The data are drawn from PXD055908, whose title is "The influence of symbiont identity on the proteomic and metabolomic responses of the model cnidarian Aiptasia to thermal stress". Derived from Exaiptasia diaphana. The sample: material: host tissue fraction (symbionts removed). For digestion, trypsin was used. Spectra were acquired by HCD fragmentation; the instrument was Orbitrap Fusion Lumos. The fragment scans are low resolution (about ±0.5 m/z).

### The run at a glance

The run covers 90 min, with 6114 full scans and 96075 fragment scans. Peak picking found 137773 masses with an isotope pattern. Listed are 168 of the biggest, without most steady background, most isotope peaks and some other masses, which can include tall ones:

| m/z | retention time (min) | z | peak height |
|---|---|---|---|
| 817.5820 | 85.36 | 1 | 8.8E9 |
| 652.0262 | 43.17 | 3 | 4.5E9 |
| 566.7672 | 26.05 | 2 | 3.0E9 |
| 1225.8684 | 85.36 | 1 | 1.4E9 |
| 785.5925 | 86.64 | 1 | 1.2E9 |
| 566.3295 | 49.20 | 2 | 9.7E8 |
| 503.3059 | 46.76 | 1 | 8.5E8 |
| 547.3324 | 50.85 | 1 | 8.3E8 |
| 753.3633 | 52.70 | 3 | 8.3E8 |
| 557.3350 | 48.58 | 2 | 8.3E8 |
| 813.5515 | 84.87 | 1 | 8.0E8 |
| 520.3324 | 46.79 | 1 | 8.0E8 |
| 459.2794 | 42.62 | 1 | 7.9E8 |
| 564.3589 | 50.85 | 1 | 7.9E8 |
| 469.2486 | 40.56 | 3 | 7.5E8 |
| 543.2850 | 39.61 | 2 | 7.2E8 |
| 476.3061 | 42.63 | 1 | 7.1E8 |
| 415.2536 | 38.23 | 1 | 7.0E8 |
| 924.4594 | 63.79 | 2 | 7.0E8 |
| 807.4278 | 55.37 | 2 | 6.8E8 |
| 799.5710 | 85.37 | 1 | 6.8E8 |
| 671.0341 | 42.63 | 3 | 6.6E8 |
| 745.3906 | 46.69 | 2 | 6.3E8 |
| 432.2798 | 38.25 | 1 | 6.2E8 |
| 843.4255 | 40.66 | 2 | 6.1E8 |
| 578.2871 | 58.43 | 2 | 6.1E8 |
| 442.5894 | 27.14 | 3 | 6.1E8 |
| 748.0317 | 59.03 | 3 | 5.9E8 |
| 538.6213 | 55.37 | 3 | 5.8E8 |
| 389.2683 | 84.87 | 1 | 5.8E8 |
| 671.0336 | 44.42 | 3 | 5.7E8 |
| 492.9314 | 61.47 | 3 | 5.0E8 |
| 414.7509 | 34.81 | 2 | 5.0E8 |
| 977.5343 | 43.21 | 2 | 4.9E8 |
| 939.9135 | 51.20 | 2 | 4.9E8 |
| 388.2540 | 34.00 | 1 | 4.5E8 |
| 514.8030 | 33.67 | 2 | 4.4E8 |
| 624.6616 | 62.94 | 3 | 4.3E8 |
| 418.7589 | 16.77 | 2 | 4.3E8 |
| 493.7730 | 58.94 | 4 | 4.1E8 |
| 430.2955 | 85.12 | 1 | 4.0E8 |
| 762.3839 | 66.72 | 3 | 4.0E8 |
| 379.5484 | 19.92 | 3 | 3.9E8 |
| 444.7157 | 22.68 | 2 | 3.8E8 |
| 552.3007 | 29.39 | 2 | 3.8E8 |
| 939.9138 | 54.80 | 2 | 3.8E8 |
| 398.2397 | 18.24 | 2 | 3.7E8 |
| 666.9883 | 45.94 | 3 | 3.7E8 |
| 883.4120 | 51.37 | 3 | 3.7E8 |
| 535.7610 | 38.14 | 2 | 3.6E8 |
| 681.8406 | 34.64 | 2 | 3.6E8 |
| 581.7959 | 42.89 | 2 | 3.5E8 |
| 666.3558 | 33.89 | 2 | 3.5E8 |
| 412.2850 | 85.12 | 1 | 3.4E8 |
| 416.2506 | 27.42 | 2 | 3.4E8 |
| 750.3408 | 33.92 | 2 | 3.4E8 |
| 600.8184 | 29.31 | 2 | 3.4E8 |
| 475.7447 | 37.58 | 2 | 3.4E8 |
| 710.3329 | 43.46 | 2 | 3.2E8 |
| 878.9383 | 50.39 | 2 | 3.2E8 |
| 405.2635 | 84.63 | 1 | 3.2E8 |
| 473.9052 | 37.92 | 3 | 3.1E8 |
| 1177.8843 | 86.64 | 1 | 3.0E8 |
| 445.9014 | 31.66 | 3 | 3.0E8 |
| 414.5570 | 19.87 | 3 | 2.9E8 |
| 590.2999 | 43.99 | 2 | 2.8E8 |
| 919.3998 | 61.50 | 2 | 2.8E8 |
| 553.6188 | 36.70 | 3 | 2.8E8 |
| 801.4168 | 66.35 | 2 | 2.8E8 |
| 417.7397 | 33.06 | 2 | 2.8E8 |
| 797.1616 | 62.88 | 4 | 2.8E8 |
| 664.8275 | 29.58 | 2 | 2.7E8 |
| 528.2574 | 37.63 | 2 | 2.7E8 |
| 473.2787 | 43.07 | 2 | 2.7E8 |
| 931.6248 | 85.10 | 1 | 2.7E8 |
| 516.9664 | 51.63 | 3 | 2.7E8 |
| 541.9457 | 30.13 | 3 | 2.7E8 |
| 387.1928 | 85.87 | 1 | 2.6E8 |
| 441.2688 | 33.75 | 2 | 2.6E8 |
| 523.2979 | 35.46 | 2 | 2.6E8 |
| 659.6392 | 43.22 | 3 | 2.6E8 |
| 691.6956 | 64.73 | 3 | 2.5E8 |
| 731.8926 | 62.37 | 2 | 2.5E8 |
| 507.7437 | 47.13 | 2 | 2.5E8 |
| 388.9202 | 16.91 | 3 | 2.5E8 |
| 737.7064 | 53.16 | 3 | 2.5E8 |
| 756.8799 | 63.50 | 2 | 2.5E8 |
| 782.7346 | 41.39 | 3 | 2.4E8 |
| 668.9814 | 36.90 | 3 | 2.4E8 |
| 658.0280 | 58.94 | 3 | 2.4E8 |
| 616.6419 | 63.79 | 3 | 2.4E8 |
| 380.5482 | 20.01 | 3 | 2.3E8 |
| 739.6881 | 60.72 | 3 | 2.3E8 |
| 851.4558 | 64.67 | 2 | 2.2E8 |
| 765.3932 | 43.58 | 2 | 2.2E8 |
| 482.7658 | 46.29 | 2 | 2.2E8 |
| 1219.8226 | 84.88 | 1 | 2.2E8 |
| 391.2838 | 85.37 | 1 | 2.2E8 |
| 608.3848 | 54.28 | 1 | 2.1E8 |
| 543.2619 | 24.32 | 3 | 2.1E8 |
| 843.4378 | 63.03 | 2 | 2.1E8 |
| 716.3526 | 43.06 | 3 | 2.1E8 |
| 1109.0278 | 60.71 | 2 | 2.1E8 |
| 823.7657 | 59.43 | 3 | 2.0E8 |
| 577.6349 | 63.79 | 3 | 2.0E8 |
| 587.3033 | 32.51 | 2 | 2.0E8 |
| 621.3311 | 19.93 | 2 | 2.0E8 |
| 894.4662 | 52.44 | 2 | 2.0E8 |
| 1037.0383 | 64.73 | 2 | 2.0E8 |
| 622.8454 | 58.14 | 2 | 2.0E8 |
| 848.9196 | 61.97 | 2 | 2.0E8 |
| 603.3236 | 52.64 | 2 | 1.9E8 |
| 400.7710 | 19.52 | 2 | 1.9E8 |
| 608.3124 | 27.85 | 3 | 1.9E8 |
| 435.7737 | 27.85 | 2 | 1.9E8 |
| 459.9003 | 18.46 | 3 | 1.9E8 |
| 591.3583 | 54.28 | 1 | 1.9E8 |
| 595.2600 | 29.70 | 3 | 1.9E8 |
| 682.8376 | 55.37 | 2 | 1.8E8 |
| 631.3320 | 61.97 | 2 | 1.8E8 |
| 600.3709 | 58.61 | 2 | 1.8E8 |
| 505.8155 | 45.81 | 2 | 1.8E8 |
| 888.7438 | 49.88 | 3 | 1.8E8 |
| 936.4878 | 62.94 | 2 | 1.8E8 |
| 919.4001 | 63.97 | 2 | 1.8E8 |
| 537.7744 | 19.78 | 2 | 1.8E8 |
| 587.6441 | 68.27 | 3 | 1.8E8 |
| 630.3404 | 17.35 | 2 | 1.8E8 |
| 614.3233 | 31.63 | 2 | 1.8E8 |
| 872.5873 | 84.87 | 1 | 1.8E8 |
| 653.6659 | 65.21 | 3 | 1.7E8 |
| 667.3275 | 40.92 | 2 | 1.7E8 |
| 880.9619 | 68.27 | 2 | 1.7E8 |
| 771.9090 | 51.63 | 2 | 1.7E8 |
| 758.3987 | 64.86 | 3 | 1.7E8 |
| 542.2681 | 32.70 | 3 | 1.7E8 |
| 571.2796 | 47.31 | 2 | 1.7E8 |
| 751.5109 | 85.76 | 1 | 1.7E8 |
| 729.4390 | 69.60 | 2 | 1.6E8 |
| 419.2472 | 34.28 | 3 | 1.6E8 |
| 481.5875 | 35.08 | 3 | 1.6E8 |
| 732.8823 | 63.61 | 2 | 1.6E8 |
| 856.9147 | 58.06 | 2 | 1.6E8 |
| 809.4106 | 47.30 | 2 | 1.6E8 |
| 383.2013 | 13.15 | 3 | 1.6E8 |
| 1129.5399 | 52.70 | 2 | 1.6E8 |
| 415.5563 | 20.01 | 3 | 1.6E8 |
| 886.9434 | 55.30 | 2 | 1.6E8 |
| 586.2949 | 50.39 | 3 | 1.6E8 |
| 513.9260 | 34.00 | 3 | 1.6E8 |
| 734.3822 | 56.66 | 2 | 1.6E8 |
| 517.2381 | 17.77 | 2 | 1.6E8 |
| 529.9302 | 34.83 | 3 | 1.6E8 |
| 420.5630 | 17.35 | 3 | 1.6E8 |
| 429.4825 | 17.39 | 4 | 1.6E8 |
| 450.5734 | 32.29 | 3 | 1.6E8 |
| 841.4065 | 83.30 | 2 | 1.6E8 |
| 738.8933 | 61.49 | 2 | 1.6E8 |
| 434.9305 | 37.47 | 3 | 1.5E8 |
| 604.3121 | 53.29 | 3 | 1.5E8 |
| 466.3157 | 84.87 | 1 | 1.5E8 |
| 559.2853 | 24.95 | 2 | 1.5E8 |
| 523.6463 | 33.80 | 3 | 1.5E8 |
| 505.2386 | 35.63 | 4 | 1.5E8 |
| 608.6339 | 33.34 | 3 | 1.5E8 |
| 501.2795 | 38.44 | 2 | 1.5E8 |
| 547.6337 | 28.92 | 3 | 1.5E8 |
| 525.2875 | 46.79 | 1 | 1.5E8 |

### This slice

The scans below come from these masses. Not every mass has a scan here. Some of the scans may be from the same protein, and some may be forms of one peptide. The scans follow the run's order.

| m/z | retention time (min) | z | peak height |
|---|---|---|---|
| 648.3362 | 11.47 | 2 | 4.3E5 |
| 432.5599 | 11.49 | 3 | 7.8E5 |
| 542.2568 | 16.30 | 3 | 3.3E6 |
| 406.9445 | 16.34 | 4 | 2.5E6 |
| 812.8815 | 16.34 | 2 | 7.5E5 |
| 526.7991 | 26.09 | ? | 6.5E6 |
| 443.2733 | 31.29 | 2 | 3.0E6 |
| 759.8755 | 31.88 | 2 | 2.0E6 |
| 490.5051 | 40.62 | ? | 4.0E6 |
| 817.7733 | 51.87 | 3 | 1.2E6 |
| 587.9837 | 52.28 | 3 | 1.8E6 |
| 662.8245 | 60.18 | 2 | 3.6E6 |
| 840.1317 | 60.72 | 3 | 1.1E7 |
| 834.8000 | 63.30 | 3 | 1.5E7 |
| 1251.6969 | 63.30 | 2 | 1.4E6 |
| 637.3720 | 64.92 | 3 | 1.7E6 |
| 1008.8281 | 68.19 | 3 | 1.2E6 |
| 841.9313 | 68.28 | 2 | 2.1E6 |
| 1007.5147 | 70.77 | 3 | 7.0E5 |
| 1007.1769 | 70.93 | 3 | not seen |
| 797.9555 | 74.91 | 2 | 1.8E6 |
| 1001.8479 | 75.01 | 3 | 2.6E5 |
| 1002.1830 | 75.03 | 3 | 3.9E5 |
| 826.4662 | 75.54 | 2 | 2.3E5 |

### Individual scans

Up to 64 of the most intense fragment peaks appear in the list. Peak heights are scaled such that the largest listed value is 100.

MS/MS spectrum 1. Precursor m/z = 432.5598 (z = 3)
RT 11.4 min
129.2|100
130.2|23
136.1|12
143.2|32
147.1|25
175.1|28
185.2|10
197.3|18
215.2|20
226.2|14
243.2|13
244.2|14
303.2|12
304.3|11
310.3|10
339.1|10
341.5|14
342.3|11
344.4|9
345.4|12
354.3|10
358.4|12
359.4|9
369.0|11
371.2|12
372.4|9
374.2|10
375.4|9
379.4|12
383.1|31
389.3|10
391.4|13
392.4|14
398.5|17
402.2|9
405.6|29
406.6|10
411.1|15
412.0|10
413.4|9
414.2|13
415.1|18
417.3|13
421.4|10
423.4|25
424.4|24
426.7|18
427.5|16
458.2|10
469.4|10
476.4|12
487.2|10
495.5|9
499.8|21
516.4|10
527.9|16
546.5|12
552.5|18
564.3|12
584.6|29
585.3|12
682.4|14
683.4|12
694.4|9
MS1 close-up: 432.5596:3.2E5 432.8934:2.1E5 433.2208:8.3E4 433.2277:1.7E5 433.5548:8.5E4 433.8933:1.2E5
Fragment annotation: y1 +K (147.1), y2 +Y (310.3), y4 +KM[+15.9949] (585.3), y5 +P (682.4), y8²⁺ +EEN (527.9), b3 +KLE (371.2), y1-H2O (129.2), imm Y (136.1)
Candidate sequences:
1) KLEENPKM[+15.9949]YK 95%
Source protein: Elongation factor 1-alpha (A0A913XGE3)

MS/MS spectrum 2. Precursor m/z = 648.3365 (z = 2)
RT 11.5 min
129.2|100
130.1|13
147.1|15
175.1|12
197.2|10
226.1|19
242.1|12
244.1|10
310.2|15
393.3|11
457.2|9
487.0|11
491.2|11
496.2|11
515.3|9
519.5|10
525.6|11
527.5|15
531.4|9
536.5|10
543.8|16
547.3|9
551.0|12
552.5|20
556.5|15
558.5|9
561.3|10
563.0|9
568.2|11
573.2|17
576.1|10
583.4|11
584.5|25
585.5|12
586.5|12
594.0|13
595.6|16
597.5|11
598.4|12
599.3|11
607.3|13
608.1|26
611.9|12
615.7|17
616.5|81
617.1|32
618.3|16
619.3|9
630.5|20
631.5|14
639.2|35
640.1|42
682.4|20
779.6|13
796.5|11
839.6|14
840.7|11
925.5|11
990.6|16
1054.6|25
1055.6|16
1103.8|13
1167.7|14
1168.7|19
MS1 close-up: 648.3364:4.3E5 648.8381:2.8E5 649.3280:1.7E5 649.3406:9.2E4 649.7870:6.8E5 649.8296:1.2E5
The same neutral mass as scan 1, at another charge and at about the same time. The peaks in common include that scan's y1, y2 and y5.
Fragment annotation: y1 +K (147.1), y2 +Y (310.2), y3 +M[+15.9949] (457.2), y5 +PK (682.4), y6 +N (796.5), y7 +E (925.5), y8 +E (1054.6), y9 +L (1167.7), y9²⁺ (584.5), b2 +KL (242.1), b7 (839.6), y1-H2O (129.2), parent-H2O²⁺ (639.2), y8 iso1 (1055.6)
Candidate sequences:
1) KLEENPKM[+15.9949]YK 99%
Source protein: Elongation factor 1-alpha (A0A913XGE3)

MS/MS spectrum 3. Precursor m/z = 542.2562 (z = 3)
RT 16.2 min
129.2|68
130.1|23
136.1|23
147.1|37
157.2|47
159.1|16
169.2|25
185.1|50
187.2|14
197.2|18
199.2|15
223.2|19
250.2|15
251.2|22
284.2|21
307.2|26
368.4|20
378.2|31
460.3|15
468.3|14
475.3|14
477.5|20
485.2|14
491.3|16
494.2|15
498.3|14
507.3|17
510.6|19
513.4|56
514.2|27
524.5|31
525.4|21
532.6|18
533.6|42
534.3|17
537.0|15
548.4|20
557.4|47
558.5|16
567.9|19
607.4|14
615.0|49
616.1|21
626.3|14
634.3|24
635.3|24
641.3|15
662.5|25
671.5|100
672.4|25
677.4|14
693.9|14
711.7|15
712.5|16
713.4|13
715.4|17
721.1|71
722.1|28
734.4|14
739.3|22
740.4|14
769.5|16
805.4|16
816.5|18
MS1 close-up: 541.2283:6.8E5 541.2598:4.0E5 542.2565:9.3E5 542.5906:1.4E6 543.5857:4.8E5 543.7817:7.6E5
Fragment annotation: y1 +K (147.1), y2 +C[+57.0215] (307.2), y3 +A (378.2), y4 +I (491.3), y6 +SH (715.4), y7 +T (816.5), y8²⁺ +H (477.5), y9²⁺ +C[+57.0215] (557.4), y10²⁺ +D (615.0), y11²⁺ +L (671.5), y12²⁺ +V (721.1), y13²⁺ +P (769.5), y13³⁺ (513.4), b2 +SP (185.1), b3 +V (284.2), b10²⁺ (567.9), y1-H2O (129.2), a2 (157.2)
Candidate sequences:
1) SPVLDC[+57.0215]HTSHIAC[+57.0215]K 99%
Source protein: Elongation factor 1-alpha (A0A913XGE3)

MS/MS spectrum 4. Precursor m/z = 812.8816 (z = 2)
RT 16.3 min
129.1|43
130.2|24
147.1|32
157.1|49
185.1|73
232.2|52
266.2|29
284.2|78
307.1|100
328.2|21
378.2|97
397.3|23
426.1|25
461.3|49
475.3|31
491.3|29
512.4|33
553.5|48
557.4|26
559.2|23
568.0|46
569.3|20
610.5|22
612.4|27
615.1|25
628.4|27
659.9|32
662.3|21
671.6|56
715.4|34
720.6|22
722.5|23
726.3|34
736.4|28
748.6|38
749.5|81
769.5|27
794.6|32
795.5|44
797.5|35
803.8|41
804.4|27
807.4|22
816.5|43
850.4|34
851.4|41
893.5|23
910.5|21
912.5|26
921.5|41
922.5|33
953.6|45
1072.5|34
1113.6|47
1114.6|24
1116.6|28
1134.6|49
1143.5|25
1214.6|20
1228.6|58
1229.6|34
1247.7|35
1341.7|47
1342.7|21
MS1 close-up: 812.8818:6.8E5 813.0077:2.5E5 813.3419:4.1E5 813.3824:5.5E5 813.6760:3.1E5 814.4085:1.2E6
Same neutral mass as scan 3, in a different charge state and at about the same time. Recurring here: that scan's y3, y4, y6, y7, y9²⁺, y10²⁺, y11²⁺ and y13²⁺.
Fragment annotation: y1 +K (147.1), y2 +C[+57.0215] (307.1), y3 +A (378.2), y4 +I (491.3), y5 +H (628.4), y6 +S (715.4), y7 +T (816.5), y8 +H (953.6), y9 +C[+57.0215] (1113.6), y9²⁺ (557.4), y10 +D (1228.6), y10²⁺ (615.1), y11 +L (1341.7), y11²⁺ (671.6), y13²⁺ +PV (769.5), b2 +SP (185.1), b3 +V (284.2), b4 +L (397.3), b5 +D (512.4), b8 +C[+57.0215]HT (910.5), b10 +SH (1134.6), b10²⁺ (568.0), b11 +I (1247.7), b12²⁺ +A (659.9), y1-H2O (129.1), b3-H2O (266.2), b10-H2O (1116.6), a2 (157.1), parent-H2O²⁺ (803.8), y9 iso1 (1114.6), y10 iso1 (1229.6), y11 iso1 (1342.7)
Candidate sequences:
1) SPVLDC[+57.0215]HTSHIAC[+57.0215]K 99%
Source protein: Elongation factor 1-alpha (A0A913XGE3)

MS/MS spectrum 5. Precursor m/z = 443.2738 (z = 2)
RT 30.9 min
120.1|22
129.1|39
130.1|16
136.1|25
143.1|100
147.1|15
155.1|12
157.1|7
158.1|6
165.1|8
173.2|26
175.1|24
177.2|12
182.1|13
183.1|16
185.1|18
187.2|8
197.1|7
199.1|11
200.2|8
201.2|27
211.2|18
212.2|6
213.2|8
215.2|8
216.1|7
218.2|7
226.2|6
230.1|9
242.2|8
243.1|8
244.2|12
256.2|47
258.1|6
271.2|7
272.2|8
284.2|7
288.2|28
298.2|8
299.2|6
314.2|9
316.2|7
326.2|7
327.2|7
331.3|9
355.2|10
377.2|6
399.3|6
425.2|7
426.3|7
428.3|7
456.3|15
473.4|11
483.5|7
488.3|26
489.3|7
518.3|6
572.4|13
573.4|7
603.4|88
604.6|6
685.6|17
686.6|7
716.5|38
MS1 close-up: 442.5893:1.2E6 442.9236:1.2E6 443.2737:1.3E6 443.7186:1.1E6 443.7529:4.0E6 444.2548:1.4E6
Fragment annotation: y1 +K (147.1), y2 +A (218.2), y3 +L (331.3), y5 +AA (473.4), y6 +V (572.4), y7 +L (685.6), b2 +AE (201.2), b3 +L (314.2), y1-H2O (129.1), b2-H2O (183.1), a2 (173.2), y5-NH3 or a5 (456.3), y7 iso1 (686.6)
Candidate sequences:
1) AELVAALAK 85%
2) anything else 15%
Source protein: Enoyl reductase (ER) domain-containing protein (A0A913XD53)

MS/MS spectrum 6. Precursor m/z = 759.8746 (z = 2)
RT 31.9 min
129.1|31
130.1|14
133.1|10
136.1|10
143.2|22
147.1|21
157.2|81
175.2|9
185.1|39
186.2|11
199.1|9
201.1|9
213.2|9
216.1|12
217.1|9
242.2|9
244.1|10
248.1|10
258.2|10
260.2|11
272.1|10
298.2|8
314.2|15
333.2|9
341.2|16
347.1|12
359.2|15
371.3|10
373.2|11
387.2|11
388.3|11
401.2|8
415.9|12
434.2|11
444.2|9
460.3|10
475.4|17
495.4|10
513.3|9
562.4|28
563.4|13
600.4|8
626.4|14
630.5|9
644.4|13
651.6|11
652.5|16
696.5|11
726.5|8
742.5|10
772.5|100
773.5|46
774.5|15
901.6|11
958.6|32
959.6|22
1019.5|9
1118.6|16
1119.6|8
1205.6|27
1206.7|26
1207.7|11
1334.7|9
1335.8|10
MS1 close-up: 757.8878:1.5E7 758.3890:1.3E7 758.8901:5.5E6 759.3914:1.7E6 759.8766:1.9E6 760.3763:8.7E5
Fragment annotation: y1 +K (147.1), y2 +I (260.2), y3 +Q (388.3), y4 +S (475.4), y5 +S (562.4), y7 +PL (772.5), y8 +E (901.6), y9 +G (958.6), y10 +C[+57.0215] (1118.6), y11 +S (1205.6), y12 +E (1334.7), b2 +AI (185.1), b3 +E (314.2), b4 +S (401.2), y1-H2O (129.1), y2-H2O (242.2), y3-NH3 (371.3), a2 (157.2), a4 (373.2), y5 iso1 (563.4), y7 iso1 (773.5), y9 iso1 (959.6), y10 iso1 (1119.6)
Candidate sequences:
1) AIESC[+57.0215]GEPLSSQIK 99%
Source protein: Uncharacterized protein (A0A913XCN4)

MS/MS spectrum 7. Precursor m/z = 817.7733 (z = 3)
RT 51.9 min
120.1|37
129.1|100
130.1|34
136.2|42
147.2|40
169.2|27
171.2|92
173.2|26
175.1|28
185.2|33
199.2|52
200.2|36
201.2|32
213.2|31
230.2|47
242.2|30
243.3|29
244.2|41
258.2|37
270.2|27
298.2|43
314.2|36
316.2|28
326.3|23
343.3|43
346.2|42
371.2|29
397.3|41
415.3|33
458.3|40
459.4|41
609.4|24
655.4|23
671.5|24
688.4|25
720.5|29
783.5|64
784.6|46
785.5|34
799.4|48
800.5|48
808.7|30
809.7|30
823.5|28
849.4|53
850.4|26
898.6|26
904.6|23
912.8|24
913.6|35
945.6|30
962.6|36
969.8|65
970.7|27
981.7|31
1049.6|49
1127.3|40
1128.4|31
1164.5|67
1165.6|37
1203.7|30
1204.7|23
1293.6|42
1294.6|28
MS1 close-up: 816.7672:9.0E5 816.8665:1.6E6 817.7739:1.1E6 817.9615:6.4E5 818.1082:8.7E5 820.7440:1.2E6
Fragment annotation: y1 +K (147.2), y3 +AQ (346.2), y4 +I (459.4), y4²⁺ (230.2), y7 +PQV (783.5), y8 +D (898.6), y16²⁺ (912.8), y17²⁺ +I (969.8), y20²⁺ +DTV (1127.3), b2 +VV (199.2), b3 +D (314.2), b4 +T (415.3), y1-H2O (129.1), b4-H2O (397.3), b6-H2O (609.4), a2 (171.2)
Candidate sequences:
1) VVDTVIEQLQNGEKDPQVIAQK 99%
Source protein: Uncharacterized protein (A0A913XCN4)

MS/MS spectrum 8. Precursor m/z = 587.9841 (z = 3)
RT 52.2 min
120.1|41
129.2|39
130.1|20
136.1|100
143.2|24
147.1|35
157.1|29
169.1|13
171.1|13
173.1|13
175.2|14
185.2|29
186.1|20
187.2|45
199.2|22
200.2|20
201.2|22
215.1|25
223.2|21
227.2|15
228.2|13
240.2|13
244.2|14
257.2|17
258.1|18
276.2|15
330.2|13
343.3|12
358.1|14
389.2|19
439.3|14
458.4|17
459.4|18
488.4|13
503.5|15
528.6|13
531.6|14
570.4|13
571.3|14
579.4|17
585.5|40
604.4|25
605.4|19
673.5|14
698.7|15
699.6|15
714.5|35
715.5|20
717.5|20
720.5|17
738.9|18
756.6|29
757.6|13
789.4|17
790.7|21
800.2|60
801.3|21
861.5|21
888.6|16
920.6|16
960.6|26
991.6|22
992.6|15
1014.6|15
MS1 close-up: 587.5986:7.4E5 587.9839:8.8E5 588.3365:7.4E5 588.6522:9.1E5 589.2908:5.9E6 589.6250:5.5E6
Fragment annotation: y1 +K (147.1), y2 +E (276.2), y3 +L (389.2), y4 +V (488.4), y13²⁺ (756.6), y14²⁺ +S (800.2), y1-H2O (129.2), y2-H2O (258.1), a2 (223.2), y5 or y10²⁺ (585.5), imm Y (136.1)
Candidate sequences:
1) YSDNLLSLRDPVLEK 99%
Source protein: Uncharacterized protein (A0A913XDU9)

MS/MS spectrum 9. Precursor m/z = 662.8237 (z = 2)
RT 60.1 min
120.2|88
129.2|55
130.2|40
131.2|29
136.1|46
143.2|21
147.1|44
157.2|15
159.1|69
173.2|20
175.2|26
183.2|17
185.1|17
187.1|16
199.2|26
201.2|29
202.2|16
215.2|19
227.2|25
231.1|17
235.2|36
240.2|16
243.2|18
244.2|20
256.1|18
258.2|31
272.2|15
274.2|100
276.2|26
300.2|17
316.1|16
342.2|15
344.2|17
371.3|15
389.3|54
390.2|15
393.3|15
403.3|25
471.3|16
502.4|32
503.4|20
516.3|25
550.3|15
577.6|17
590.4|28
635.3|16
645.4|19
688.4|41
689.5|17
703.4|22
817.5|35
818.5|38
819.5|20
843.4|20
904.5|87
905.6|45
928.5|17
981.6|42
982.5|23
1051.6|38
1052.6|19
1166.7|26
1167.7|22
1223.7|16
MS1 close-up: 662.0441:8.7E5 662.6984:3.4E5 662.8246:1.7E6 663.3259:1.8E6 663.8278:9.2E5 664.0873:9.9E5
Fragment annotation: y1 +K (147.1), y2 +E (276.2), y3 +L (389.3), y4 +I (502.4), y5 +W (688.4), y6 +E (817.5), y7 +S (904.5), y8 +F (1051.6), y9 +D (1166.7), y10 +G (1223.7), b3 +TGD (274.2), y1-H2O (129.2), y2-H2O (258.2), y3-H2O (371.3), b3-H2O (256.1), b4-H2O (403.3), a4 (393.3), imm F (120.2), y3 iso1 (390.2), y5 iso1 (689.5), y7 iso1 (905.6), y8 iso1 (1052.6), y9 iso1 (1167.7)
Candidate sequences:
1) TGDFSEWILEK 99%
Source protein: Enoyl reductase (ER) domain-containing protein (A0A913XD53)

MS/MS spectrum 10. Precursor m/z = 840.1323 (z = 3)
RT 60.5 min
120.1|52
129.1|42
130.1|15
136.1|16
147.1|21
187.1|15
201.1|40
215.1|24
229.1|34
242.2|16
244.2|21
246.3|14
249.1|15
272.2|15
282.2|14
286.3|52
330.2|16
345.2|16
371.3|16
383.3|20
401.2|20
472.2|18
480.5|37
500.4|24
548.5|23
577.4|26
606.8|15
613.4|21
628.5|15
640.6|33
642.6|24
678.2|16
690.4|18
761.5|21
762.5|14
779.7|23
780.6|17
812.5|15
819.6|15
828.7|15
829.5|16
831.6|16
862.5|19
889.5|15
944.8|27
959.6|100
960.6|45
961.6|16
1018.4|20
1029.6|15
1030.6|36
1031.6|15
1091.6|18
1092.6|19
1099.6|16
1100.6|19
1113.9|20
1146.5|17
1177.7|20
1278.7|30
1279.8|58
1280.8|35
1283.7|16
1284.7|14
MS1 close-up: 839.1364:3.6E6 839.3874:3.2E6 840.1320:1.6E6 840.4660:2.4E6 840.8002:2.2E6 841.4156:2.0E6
Fragment annotation: y1 +K (147.1), y2 +V (246.3), y5 +TTE (577.4), y6 +I (690.4), y7 +A (761.5), y8 +T (862.5), y9 +P (959.6), y9²⁺ (480.5), y10 +A (1030.6), y11 +F (1177.7), y12 +T (1278.7), y15²⁺ +M[+15.9949]VV (812.5), y17²⁺ +PG (889.5), b2 +VE (229.1), b3 +T (330.2), b5 +GI (500.4), b6 +L (613.4), b7²⁺ +K (371.3), y1-H2O (129.1), a2 (201.1), imm F (120.1), y9 iso1 (960.6), y10 iso1 (1031.6)
Candidate sequences:
1) VETGILKPGM[+15.9949]VVTFAPTAITTEVK 99%
Source protein: Elongation factor 1-alpha (A0A913XGE3)

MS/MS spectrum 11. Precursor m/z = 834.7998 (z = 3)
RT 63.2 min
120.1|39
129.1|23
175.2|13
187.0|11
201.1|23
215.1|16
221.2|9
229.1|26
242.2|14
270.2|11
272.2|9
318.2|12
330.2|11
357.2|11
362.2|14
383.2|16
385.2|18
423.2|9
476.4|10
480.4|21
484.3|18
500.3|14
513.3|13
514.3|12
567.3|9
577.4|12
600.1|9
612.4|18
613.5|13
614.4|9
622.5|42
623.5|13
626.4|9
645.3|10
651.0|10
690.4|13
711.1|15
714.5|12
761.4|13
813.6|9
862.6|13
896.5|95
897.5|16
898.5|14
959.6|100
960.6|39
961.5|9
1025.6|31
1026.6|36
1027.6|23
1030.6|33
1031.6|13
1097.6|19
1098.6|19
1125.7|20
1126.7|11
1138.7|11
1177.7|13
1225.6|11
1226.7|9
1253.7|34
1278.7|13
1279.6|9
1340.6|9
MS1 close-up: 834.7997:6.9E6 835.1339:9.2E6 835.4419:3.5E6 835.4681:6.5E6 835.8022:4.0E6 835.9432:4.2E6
Relative to scan 10, the neutral mass is about 16.00 Da lighter. Shared peaks include scan 10's y5, y6, y7, y9, y9²⁺, y10, y11 and y12.
Fragment annotation: y4 (476.4), y5 +T (577.4), y6 +I (690.4), y7 +A (761.4), y9 +PT (959.6), y9²⁺ (480.4), y10 +A (1030.6), y11 +F (1177.7), y12 +T (1278.7), b2 +VE (229.1), b3 +T (330.2), b5 +GI (500.3), b10 (1026.6), b11 +V (1125.7), y1-H2O (129.1), y3-H2O (357.2), a2 (201.1), a11 (1097.6), y8 or b17-H2O²⁺ (862.6), imm F (120.1), y9 iso1 (960.6), b10 iso1 (1027.6), y10 iso1 (1031.6), b11 iso1 (1126.7), y12 iso1 (1279.6)
Candidate sequences:
1) VETGILKPGMVVTFAPTAITTEVK 99%
Source protein: Elongation factor 1-alpha (A0A913XGE3)

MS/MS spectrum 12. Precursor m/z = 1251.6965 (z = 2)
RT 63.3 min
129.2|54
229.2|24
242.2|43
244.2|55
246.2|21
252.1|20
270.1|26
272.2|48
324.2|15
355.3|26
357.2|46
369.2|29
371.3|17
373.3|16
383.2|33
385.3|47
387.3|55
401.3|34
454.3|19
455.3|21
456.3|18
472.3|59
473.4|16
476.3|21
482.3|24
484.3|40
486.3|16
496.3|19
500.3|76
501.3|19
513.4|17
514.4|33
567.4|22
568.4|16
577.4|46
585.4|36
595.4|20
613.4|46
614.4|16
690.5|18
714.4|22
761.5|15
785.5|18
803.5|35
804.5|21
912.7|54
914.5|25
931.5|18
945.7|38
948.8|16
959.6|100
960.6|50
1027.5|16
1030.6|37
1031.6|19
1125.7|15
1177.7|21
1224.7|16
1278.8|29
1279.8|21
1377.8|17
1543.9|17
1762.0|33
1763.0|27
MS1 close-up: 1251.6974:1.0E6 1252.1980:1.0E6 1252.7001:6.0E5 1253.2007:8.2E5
Same neutral mass as scan 11, in a different charge state and at about the same time. Recurring here: that scan's y4, y5, y6, y7, y9, y10, y11 and y12.
Fragment annotation: y2 +VK (246.2), y4 +TE (476.3), y5 +T (577.4), y6 +I (690.5), y7 +A (761.5), y9 +PT (959.6), y10 +A (1030.6), y11 +F (1177.7), y12 +T (1278.8), y13 +V (1377.8), y17 (1762.0), y18²⁺ +K (945.7), b2 +VE (229.2), b4 +TG (387.3), b5 +I (500.3), b6 +L (613.4), b11 (1125.7), b12 +V (1224.7), b15 +TFA (1543.9), y1-H2O (129.2), b4-H2O (369.2), b5-H2O (482.3), b6-H2O (595.4), a5 (472.3), a6 (585.4), b5 iso1 (501.3), b6 iso1 (614.4), y9 iso1 (960.6), y10 iso1 (1031.6), y12 iso1 (1279.8), y17 iso1 (1763.0)
Candidate sequences:
1) VETGILKPGMVVTFAPTAITTEVK 99%
Source protein: Elongation factor 1-alpha (A0A913XGE3)

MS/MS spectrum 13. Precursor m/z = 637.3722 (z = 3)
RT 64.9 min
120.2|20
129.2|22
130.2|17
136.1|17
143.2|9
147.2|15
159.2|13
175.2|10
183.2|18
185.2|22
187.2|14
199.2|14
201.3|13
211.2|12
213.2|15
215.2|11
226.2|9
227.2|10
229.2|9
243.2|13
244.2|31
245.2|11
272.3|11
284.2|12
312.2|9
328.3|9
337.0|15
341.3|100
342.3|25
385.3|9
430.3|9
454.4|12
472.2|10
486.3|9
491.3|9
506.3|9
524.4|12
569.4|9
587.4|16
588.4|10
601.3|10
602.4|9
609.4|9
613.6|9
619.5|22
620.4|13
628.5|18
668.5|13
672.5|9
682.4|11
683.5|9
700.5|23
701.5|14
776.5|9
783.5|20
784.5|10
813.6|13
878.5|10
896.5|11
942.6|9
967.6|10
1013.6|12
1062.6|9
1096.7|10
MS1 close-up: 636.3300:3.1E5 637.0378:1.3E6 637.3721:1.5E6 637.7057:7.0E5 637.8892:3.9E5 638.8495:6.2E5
Fragment annotation: y1 +K (147.2), y2 +P (244.2), y3 +P (341.3), y4 +I (454.4), y5²⁺ +I (284.2), y6 +T (668.5), y7 +D (783.5), y8 +L (896.5), y9 +A (967.6), y10 +E (1096.7), b2 +VS (187.2), b5 +KGN (486.3), b6 +T (587.4), b7 +L (700.5), b8 +L (813.6), b9 +E (942.6), b10 +A (1013.6), y1-H2O (129.2), y2-H2O (226.2), y2-NH3 (227.2), a2 (159.2), y7 iso1 (784.5)
Candidate sequences:
1) VSKGNTLLEALDTIIPPK at M+1 99%
Source protein: Elongation factor 1-alpha (A0A913XGE3)

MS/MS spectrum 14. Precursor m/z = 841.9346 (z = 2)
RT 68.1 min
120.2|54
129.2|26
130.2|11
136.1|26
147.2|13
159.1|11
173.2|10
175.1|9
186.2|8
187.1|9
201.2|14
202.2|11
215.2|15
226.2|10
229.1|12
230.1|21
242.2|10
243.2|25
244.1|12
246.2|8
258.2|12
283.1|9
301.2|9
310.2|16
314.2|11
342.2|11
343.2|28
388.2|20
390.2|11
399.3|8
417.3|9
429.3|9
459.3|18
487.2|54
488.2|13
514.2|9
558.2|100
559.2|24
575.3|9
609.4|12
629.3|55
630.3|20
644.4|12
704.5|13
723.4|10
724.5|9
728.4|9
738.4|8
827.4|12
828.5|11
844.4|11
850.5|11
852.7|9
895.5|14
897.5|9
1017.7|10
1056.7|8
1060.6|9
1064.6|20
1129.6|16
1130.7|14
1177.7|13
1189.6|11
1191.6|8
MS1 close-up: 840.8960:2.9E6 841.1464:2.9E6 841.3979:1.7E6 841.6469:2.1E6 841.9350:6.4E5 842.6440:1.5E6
Fragment annotation: y1 +K (147.2), y5 (609.4), y7 +LQ (850.5), y9 +TI (1064.6), y10 +I (1177.7), b2 +ND (230.1), b3 +L (343.2), y1-H2O (129.2), y2-H2O (258.2), b9-H2O (1056.7), imm F (120.2), imm Y (136.1)
Candidate sequences:
1) NDLYITILQGEFEK 95%
Source protein: Dedicator of cytokinesis protein 1 (A0A913YEG9)

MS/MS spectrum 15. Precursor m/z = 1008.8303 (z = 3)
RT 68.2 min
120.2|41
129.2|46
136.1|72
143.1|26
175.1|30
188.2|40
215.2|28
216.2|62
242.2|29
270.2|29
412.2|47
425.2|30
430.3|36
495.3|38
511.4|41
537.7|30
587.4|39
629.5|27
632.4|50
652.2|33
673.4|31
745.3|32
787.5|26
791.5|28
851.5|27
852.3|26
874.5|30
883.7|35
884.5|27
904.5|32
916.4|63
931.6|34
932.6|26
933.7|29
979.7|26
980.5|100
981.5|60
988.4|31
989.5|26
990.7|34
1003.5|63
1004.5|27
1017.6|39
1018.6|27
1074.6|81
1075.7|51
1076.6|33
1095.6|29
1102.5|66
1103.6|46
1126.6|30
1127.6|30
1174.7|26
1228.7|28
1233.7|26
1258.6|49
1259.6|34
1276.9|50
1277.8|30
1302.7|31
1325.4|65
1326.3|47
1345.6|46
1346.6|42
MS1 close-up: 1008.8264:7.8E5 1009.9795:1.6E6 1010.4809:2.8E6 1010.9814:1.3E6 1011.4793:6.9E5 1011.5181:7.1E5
Fragment annotation: y4 (495.3), y5 +H (632.4), y6 +L (745.3), y7 +E (874.5), y8 +E (1003.5), y9 +V (1102.5), y11 +GV (1258.6), y12 +S (1345.6), y12²⁺ (673.4), y14²⁺ +EV (787.5), y24²⁺ (1276.9), y24³⁺ (851.5), y25²⁺ +P (1325.4), y26³⁺ +P (916.4), b18²⁺ (883.7), y1-H2O (129.2), imm Y (136.1), y8 iso1 (1004.5), y9 iso1 (1103.6), y11 iso1 (1259.6), y12 iso1 (1346.6)
Candidate sequences:
1) GGYPPPPGESEILGVEVSGVVEELHSTC[+57.0215]K at M+1 90%
Source protein: Enoyl reductase (ER) domain-containing protein (A0A913XD53)

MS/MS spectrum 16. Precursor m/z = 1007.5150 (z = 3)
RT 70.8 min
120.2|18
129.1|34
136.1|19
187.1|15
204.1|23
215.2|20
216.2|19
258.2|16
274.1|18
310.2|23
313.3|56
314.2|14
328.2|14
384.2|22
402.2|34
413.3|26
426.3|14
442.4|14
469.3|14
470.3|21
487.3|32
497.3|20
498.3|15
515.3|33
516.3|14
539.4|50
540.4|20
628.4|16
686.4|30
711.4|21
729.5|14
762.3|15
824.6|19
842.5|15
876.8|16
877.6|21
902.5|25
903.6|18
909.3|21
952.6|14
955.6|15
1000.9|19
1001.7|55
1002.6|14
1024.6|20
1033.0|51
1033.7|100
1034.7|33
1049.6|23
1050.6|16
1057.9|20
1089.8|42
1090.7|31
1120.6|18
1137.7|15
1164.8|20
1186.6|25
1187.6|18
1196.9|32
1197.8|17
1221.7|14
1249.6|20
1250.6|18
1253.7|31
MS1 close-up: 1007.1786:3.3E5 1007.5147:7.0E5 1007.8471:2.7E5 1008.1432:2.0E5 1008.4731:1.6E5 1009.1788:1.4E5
Fragment annotation: y4 (442.4), y5 +P (539.4), y6 +F (686.4), y8 +SE (902.5), y9 +F (1049.6), y10 +A (1120.6), y11 +E (1249.6), y18²⁺ (1033.0), y19²⁺ +I (1089.8), y21²⁺ +TL (1196.9), b3 +SGE (274.1), b5 +AG (402.2), b6 +I (515.3), b7 +I (628.4), b8 +T (729.5), b9 +L (842.5), b10 +I (955.6), y2-NH3 (215.2), y3-NH3 (328.2), b5-H2O (384.2), b6-H2O (497.3), b8-H2O (711.4), b9-H2O (824.6), a6 (487.3), imm F (120.2), b6 iso1 (516.3), y5 iso1 (540.4), y8 iso1 (903.6), y9 iso1 (1050.6), y11 iso1 (1250.6)
Candidate sequences:
1) SGEAGIITLIPSKPM[+15.9949]C[+57.0215]VEAFSEFPPLGR at M+1 98%
Source protein: Elongation factor 1-alpha (A0A913XGE3)

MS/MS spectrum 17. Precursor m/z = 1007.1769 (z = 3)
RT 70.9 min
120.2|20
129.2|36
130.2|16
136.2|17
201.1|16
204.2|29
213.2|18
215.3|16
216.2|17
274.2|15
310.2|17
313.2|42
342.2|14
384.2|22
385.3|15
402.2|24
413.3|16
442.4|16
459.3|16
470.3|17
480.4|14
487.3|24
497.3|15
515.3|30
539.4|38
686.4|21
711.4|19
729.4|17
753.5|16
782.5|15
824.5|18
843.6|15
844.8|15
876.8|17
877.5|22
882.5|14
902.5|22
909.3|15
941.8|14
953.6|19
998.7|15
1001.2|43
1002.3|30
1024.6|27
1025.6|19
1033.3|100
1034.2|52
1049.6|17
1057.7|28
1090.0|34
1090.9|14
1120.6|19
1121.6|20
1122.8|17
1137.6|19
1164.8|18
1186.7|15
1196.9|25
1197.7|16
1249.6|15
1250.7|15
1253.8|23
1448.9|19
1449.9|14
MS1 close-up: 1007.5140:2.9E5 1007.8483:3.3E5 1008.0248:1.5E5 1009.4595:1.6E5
Fragment annotation: y4 (442.4), y5 +P (539.4), y6 +F (686.4), y8 +SE (902.5), y9 +F (1049.6), y10 +A (1120.6), y11 +E (1249.6), y18²⁺ (1033.3), y19²⁺ +I (1090.0), y21²⁺ +TL (1196.9), b3 +SGE (274.2), b5 +AG (402.2), b6 +I (515.3), b8 +IT (729.4), b5-H2O (384.2), b6-H2O (497.3), b8-H2O (711.4), b9-H2O (824.5), b12-H2O (1121.6), a6 (487.3), parent-H2O³⁺ (1001.2), imm F (120.2), b12-H2O iso1 (1122.8)
Candidate sequences:
1) SGEAGIITLIPSKPM[+15.9949]C[+57.0215]VEAFSEFPPLGR 99%
Source protein: Elongation factor 1-alpha (A0A913XGE3)

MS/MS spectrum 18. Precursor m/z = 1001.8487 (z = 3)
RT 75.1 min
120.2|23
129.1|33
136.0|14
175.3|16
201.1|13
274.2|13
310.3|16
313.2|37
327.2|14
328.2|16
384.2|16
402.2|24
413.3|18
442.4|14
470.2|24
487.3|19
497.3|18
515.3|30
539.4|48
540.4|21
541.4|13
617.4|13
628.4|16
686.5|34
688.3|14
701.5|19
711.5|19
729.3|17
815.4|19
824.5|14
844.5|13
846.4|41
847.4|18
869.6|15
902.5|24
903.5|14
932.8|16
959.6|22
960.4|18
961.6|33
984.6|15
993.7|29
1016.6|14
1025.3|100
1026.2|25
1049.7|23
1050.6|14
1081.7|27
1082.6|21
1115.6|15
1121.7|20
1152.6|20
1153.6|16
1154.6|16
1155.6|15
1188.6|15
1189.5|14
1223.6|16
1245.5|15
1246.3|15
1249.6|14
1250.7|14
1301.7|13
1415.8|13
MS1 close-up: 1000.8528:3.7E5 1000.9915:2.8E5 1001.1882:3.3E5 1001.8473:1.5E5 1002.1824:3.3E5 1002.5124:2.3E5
Against scan 17, the neutral mass is about 15.98 Da lighter. Recurring here: scan 17's b6, b8, y4, y5, y6, y8, y9 and y11. Shifted by that mass, divided by the ion's charge: that scan's y18²⁺ to 1025.3, y19²⁺ to 1081.7, y21²⁺ to 1188.6.
Fragment annotation: y1 +R (175.3), y4 +PLG (442.4), y5 +P (539.4), y6 +F (686.5), y7 +E (815.4), y8 +S (902.5), y9 +F (1049.7), y11 +EA (1249.6), y18²⁺ (1025.3), y19²⁺ +I (1081.7), y21²⁺ +TL (1188.6), y22²⁺ +I (1245.5), y23²⁺ +I (1301.7), b3 +SGE (274.2), b5 +AG (402.2), b6 +I (515.3), b7 +I (628.4), b8 +T (729.3), y3-NH3 (328.2), b5-H2O (384.2), b6-H2O (497.3), b8-H2O (711.5), b9-H2O (824.5), b12-H2O (1121.7), a6 (487.3), y3-H2O or b4-H2O (327.2), imm F (120.2), y5 iso1 (540.4), y8 iso1 (903.5), y9 iso1 (1050.6)
Candidate sequences:
1) SGEAGIITLIPSKPMC[+57.0215]VEAFSEFPPLGR 99%
Source protein: Elongation factor 1-alpha (A0A913XGE3)

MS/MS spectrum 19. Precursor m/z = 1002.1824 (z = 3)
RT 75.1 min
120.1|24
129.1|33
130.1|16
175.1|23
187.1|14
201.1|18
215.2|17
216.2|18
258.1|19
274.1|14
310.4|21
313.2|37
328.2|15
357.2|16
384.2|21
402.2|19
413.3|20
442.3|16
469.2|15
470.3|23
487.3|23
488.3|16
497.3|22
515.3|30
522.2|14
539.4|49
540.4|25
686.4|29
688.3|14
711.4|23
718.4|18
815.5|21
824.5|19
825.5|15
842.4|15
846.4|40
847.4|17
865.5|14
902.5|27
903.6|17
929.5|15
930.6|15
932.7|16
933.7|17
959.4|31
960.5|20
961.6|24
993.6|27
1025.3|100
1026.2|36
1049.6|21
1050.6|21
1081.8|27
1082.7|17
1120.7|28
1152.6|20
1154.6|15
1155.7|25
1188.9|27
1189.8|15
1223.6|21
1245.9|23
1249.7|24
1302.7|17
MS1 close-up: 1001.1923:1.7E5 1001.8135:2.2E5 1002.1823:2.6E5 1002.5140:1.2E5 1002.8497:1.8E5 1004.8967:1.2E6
Fragment annotation: y1 +R (175.1), y4 +PLG (442.3), y5 +P (539.4), y6 +F (686.4), y7 +E (815.5), y8 +S (902.5), y9 +F (1049.6), y10 +A (1120.7), y11 +E (1249.7), y18²⁺ (1025.3), y19²⁺ +I (1081.8), y21²⁺ +TL (1188.9), b3 +SGE (274.1), b5 +AG (402.2), b6 +I (515.3), b9 +ITL (842.4), b5-H2O (384.2), b6-H2O (497.3), b8-H2O (711.4), b9-H2O (824.5), a6 (487.3), y3-NH3 or b4-NH3 (328.2), imm F (120.1), y8 iso1 (903.6)
Candidate sequences:
1) SGEAGIITLIPSKPMC[+57.0215]VEAFSEFPPLGR at M+1 99%
Source protein: Elongation factor 1-alpha (A0A913XGE3)

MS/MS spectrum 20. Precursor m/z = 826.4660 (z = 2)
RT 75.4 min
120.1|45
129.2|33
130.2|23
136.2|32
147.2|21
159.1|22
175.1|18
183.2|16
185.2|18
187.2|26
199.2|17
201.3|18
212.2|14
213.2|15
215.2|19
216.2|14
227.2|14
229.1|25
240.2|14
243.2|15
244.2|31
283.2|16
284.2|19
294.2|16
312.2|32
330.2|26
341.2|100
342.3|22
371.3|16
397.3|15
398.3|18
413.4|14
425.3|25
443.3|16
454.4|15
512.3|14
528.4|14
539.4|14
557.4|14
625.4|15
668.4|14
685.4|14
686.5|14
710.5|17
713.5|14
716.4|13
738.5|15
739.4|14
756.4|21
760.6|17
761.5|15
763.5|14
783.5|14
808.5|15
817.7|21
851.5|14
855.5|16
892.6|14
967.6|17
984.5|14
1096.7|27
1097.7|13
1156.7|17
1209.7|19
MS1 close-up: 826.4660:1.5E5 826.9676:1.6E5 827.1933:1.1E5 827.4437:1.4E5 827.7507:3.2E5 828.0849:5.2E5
Fragment annotation: y1 +K (147.2), y2 +P (244.2), y3 +P (341.2), y4 +I (454.4), y7 +DTI (783.5), y9 +AL (967.6), y10 +E (1096.7), y11 +L (1209.7), b2 +[+57.0215]-GN (229.1), b3 +T (330.2), b4 +L (443.3), b6 +LE (685.4), b7 +A (756.4), b9 +LD (984.5), y1-H2O (129.2), y2-NH3 (227.2), b2-NH3 (212.2), b3-H2O (312.2), b4-H2O (425.3), b5-NH3 (539.4), b7-H2O (738.5), b8-H2O (851.5), a5 (528.4), b6-NH3 or y6 (668.4), parent-H2O²⁺ (817.7), y10 iso1 (1097.7)
Candidate sequences:
1) [+57.0215]-GNTLLEALDTIIPPK 65%
2) anything else 35%
Source protein: Elongation factor 1-alpha (A0A913XGE3), if the peptide is right

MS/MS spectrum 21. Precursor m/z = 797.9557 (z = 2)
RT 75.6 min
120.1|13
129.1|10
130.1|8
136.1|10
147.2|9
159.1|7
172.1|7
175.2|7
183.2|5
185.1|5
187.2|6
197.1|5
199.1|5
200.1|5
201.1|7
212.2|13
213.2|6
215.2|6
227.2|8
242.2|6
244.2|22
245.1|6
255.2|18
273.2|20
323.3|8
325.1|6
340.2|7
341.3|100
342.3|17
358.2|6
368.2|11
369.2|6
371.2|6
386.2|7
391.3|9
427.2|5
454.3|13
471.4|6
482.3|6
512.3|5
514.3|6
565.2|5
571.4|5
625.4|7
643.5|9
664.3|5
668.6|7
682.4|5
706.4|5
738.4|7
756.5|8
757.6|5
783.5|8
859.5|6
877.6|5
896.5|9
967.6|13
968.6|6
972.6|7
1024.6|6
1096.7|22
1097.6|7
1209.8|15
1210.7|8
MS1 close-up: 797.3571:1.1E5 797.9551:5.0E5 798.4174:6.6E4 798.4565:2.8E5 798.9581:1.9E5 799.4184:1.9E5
Fragment annotation: y1 +K (147.2), y2 +P (244.2), y3 +P (341.3), y4 +I (454.3), y6 +TI (668.6), y7 +D (783.5), y8 +L (896.5), y9 +A (967.6), y10 +E (1096.7), y11 +L (1209.8), b2 +GN (172.1), b3 +T (273.2), b4 +L (386.2), y1-H2O (129.1), y2-NH3 (227.2), y3-H2O (323.3), b3-H2O (255.2), b4-H2O (368.2), b5-NH3 (482.3), b7-NH3 (682.4), a4 (358.2), a5 (471.4), y9 iso1 (968.6), y10 iso1 (1097.6), y11 iso1 (1210.7)
Candidate sequences:
1) GNTLLEALDTIIPPK 99%
Source protein: Elongation factor 1-alpha (A0A913XGE3)

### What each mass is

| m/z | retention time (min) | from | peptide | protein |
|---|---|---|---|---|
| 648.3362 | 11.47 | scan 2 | KLEENPKM[+15.9949]YK | Elongation factor 1-alpha (A0A913XGE3) |
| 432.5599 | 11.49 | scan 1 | KLEENPKM[+15.9949]YK | Elongation factor 1-alpha (A0A913XGE3) |
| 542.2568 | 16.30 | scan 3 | SPVLDC[+57.0215]HTSHIAC[+57.0215]K | Elongation factor 1-alpha (A0A913XGE3) |
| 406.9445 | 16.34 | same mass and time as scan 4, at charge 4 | SPVLDC[+57.0215]HTSHIAC[+57.0215]K | Elongation factor 1-alpha (A0A913XGE3) |
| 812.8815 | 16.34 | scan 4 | SPVLDC[+57.0215]HTSHIAC[+57.0215]K | Elongation factor 1-alpha (A0A913XGE3) |
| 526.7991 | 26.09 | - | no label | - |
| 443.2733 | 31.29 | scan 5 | AELVAALAK | Enoyl reductase (ER) domain-containing protein (A0A913XD53) |
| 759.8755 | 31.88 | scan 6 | AIESC[+57.0215]GEPLSSQIK | Uncharacterized protein (A0A913XCN4) |
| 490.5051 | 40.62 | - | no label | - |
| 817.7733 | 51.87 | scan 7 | VVDTVIEQLQNGEKDPQVIAQK | Uncharacterized protein (A0A913XCN4) |
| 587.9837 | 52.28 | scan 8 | YSDNLLSLRDPVLEK | Uncharacterized protein (A0A913XDU9) |
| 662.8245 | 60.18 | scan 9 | TGDFSEWILEK | Enoyl reductase (ER) domain-containing protein (A0A913XD53) |
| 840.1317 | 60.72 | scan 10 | VETGILKPGM[+15.9949]VVTFAPTAITTEVK | Elongation factor 1-alpha (A0A913XGE3) |
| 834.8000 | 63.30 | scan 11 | VETGILKPGMVVTFAPTAITTEVK | Elongation factor 1-alpha (A0A913XGE3) |
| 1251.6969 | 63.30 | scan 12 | VETGILKPGMVVTFAPTAITTEVK | Elongation factor 1-alpha (A0A913XGE3) |
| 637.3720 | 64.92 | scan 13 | VSKGNTLLEALDTIIPPK at M+1 | Elongation factor 1-alpha (A0A913XGE3) |
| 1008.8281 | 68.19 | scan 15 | GGYPPPPGESEILGVEVSGVVEELHSTC[+57.0215]K at M+1 | Enoyl reductase (ER) domain-containing protein (A0A913XD53) |
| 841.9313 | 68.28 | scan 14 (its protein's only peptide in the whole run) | NDLYITILQGEFEK | Dedicator of cytokinesis protein 1 (A0A913YEG9) (rests on one peptide) |
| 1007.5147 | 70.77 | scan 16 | SGEAGIITLIPSKPM[+15.9949]C[+57.0215]VEAFSEFPPLGR at M+1 | Elongation factor 1-alpha (A0A913XGE3) |
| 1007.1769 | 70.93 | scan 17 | SGEAGIITLIPSKPM[+15.9949]C[+57.0215]VEAFSEFPPLGR | Elongation factor 1-alpha (A0A913XGE3) |
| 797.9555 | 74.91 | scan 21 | GNTLLEALDTIIPPK | Elongation factor 1-alpha (A0A913XGE3) |
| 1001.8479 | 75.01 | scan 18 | SGEAGIITLIPSKPMC[+57.0215]VEAFSEFPPLGR | Elongation factor 1-alpha (A0A913XGE3) |
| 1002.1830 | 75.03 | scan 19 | SGEAGIITLIPSKPMC[+57.0215]VEAFSEFPPLGR at M+1 | Elongation factor 1-alpha (A0A913XGE3) |
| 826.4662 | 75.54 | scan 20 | [+57.0215]-GNTLLEALDTIIPPK (uncertain) | Elongation factor 1-alpha (A0A913XGE3), if the peptide is right |

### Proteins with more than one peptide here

- Scans 1, 2, 3, 4, 10, 11, 12, 13, 16, 17, 18, 19 and 21: 6 peptides of Elongation factor 1-alpha (A0A913XGE3). These scans cover residues 231-248, 276-299, 367-380 and 395-432 of its 471 residues. Scan 20 may belong here too.
- Scans 5, 9 and 15: 3 peptides of Enoyl reductase (ER) domain-containing protein (A0A913XD53). These scans cover residues 71-99, 216-226 and 297-305 of its 359 residues.
- Scans 6 and 7: 2 peptides of Uncharacterized protein (A0A913XCN4). These scans cover residues 107-120 and 478-499 of its 581 residues.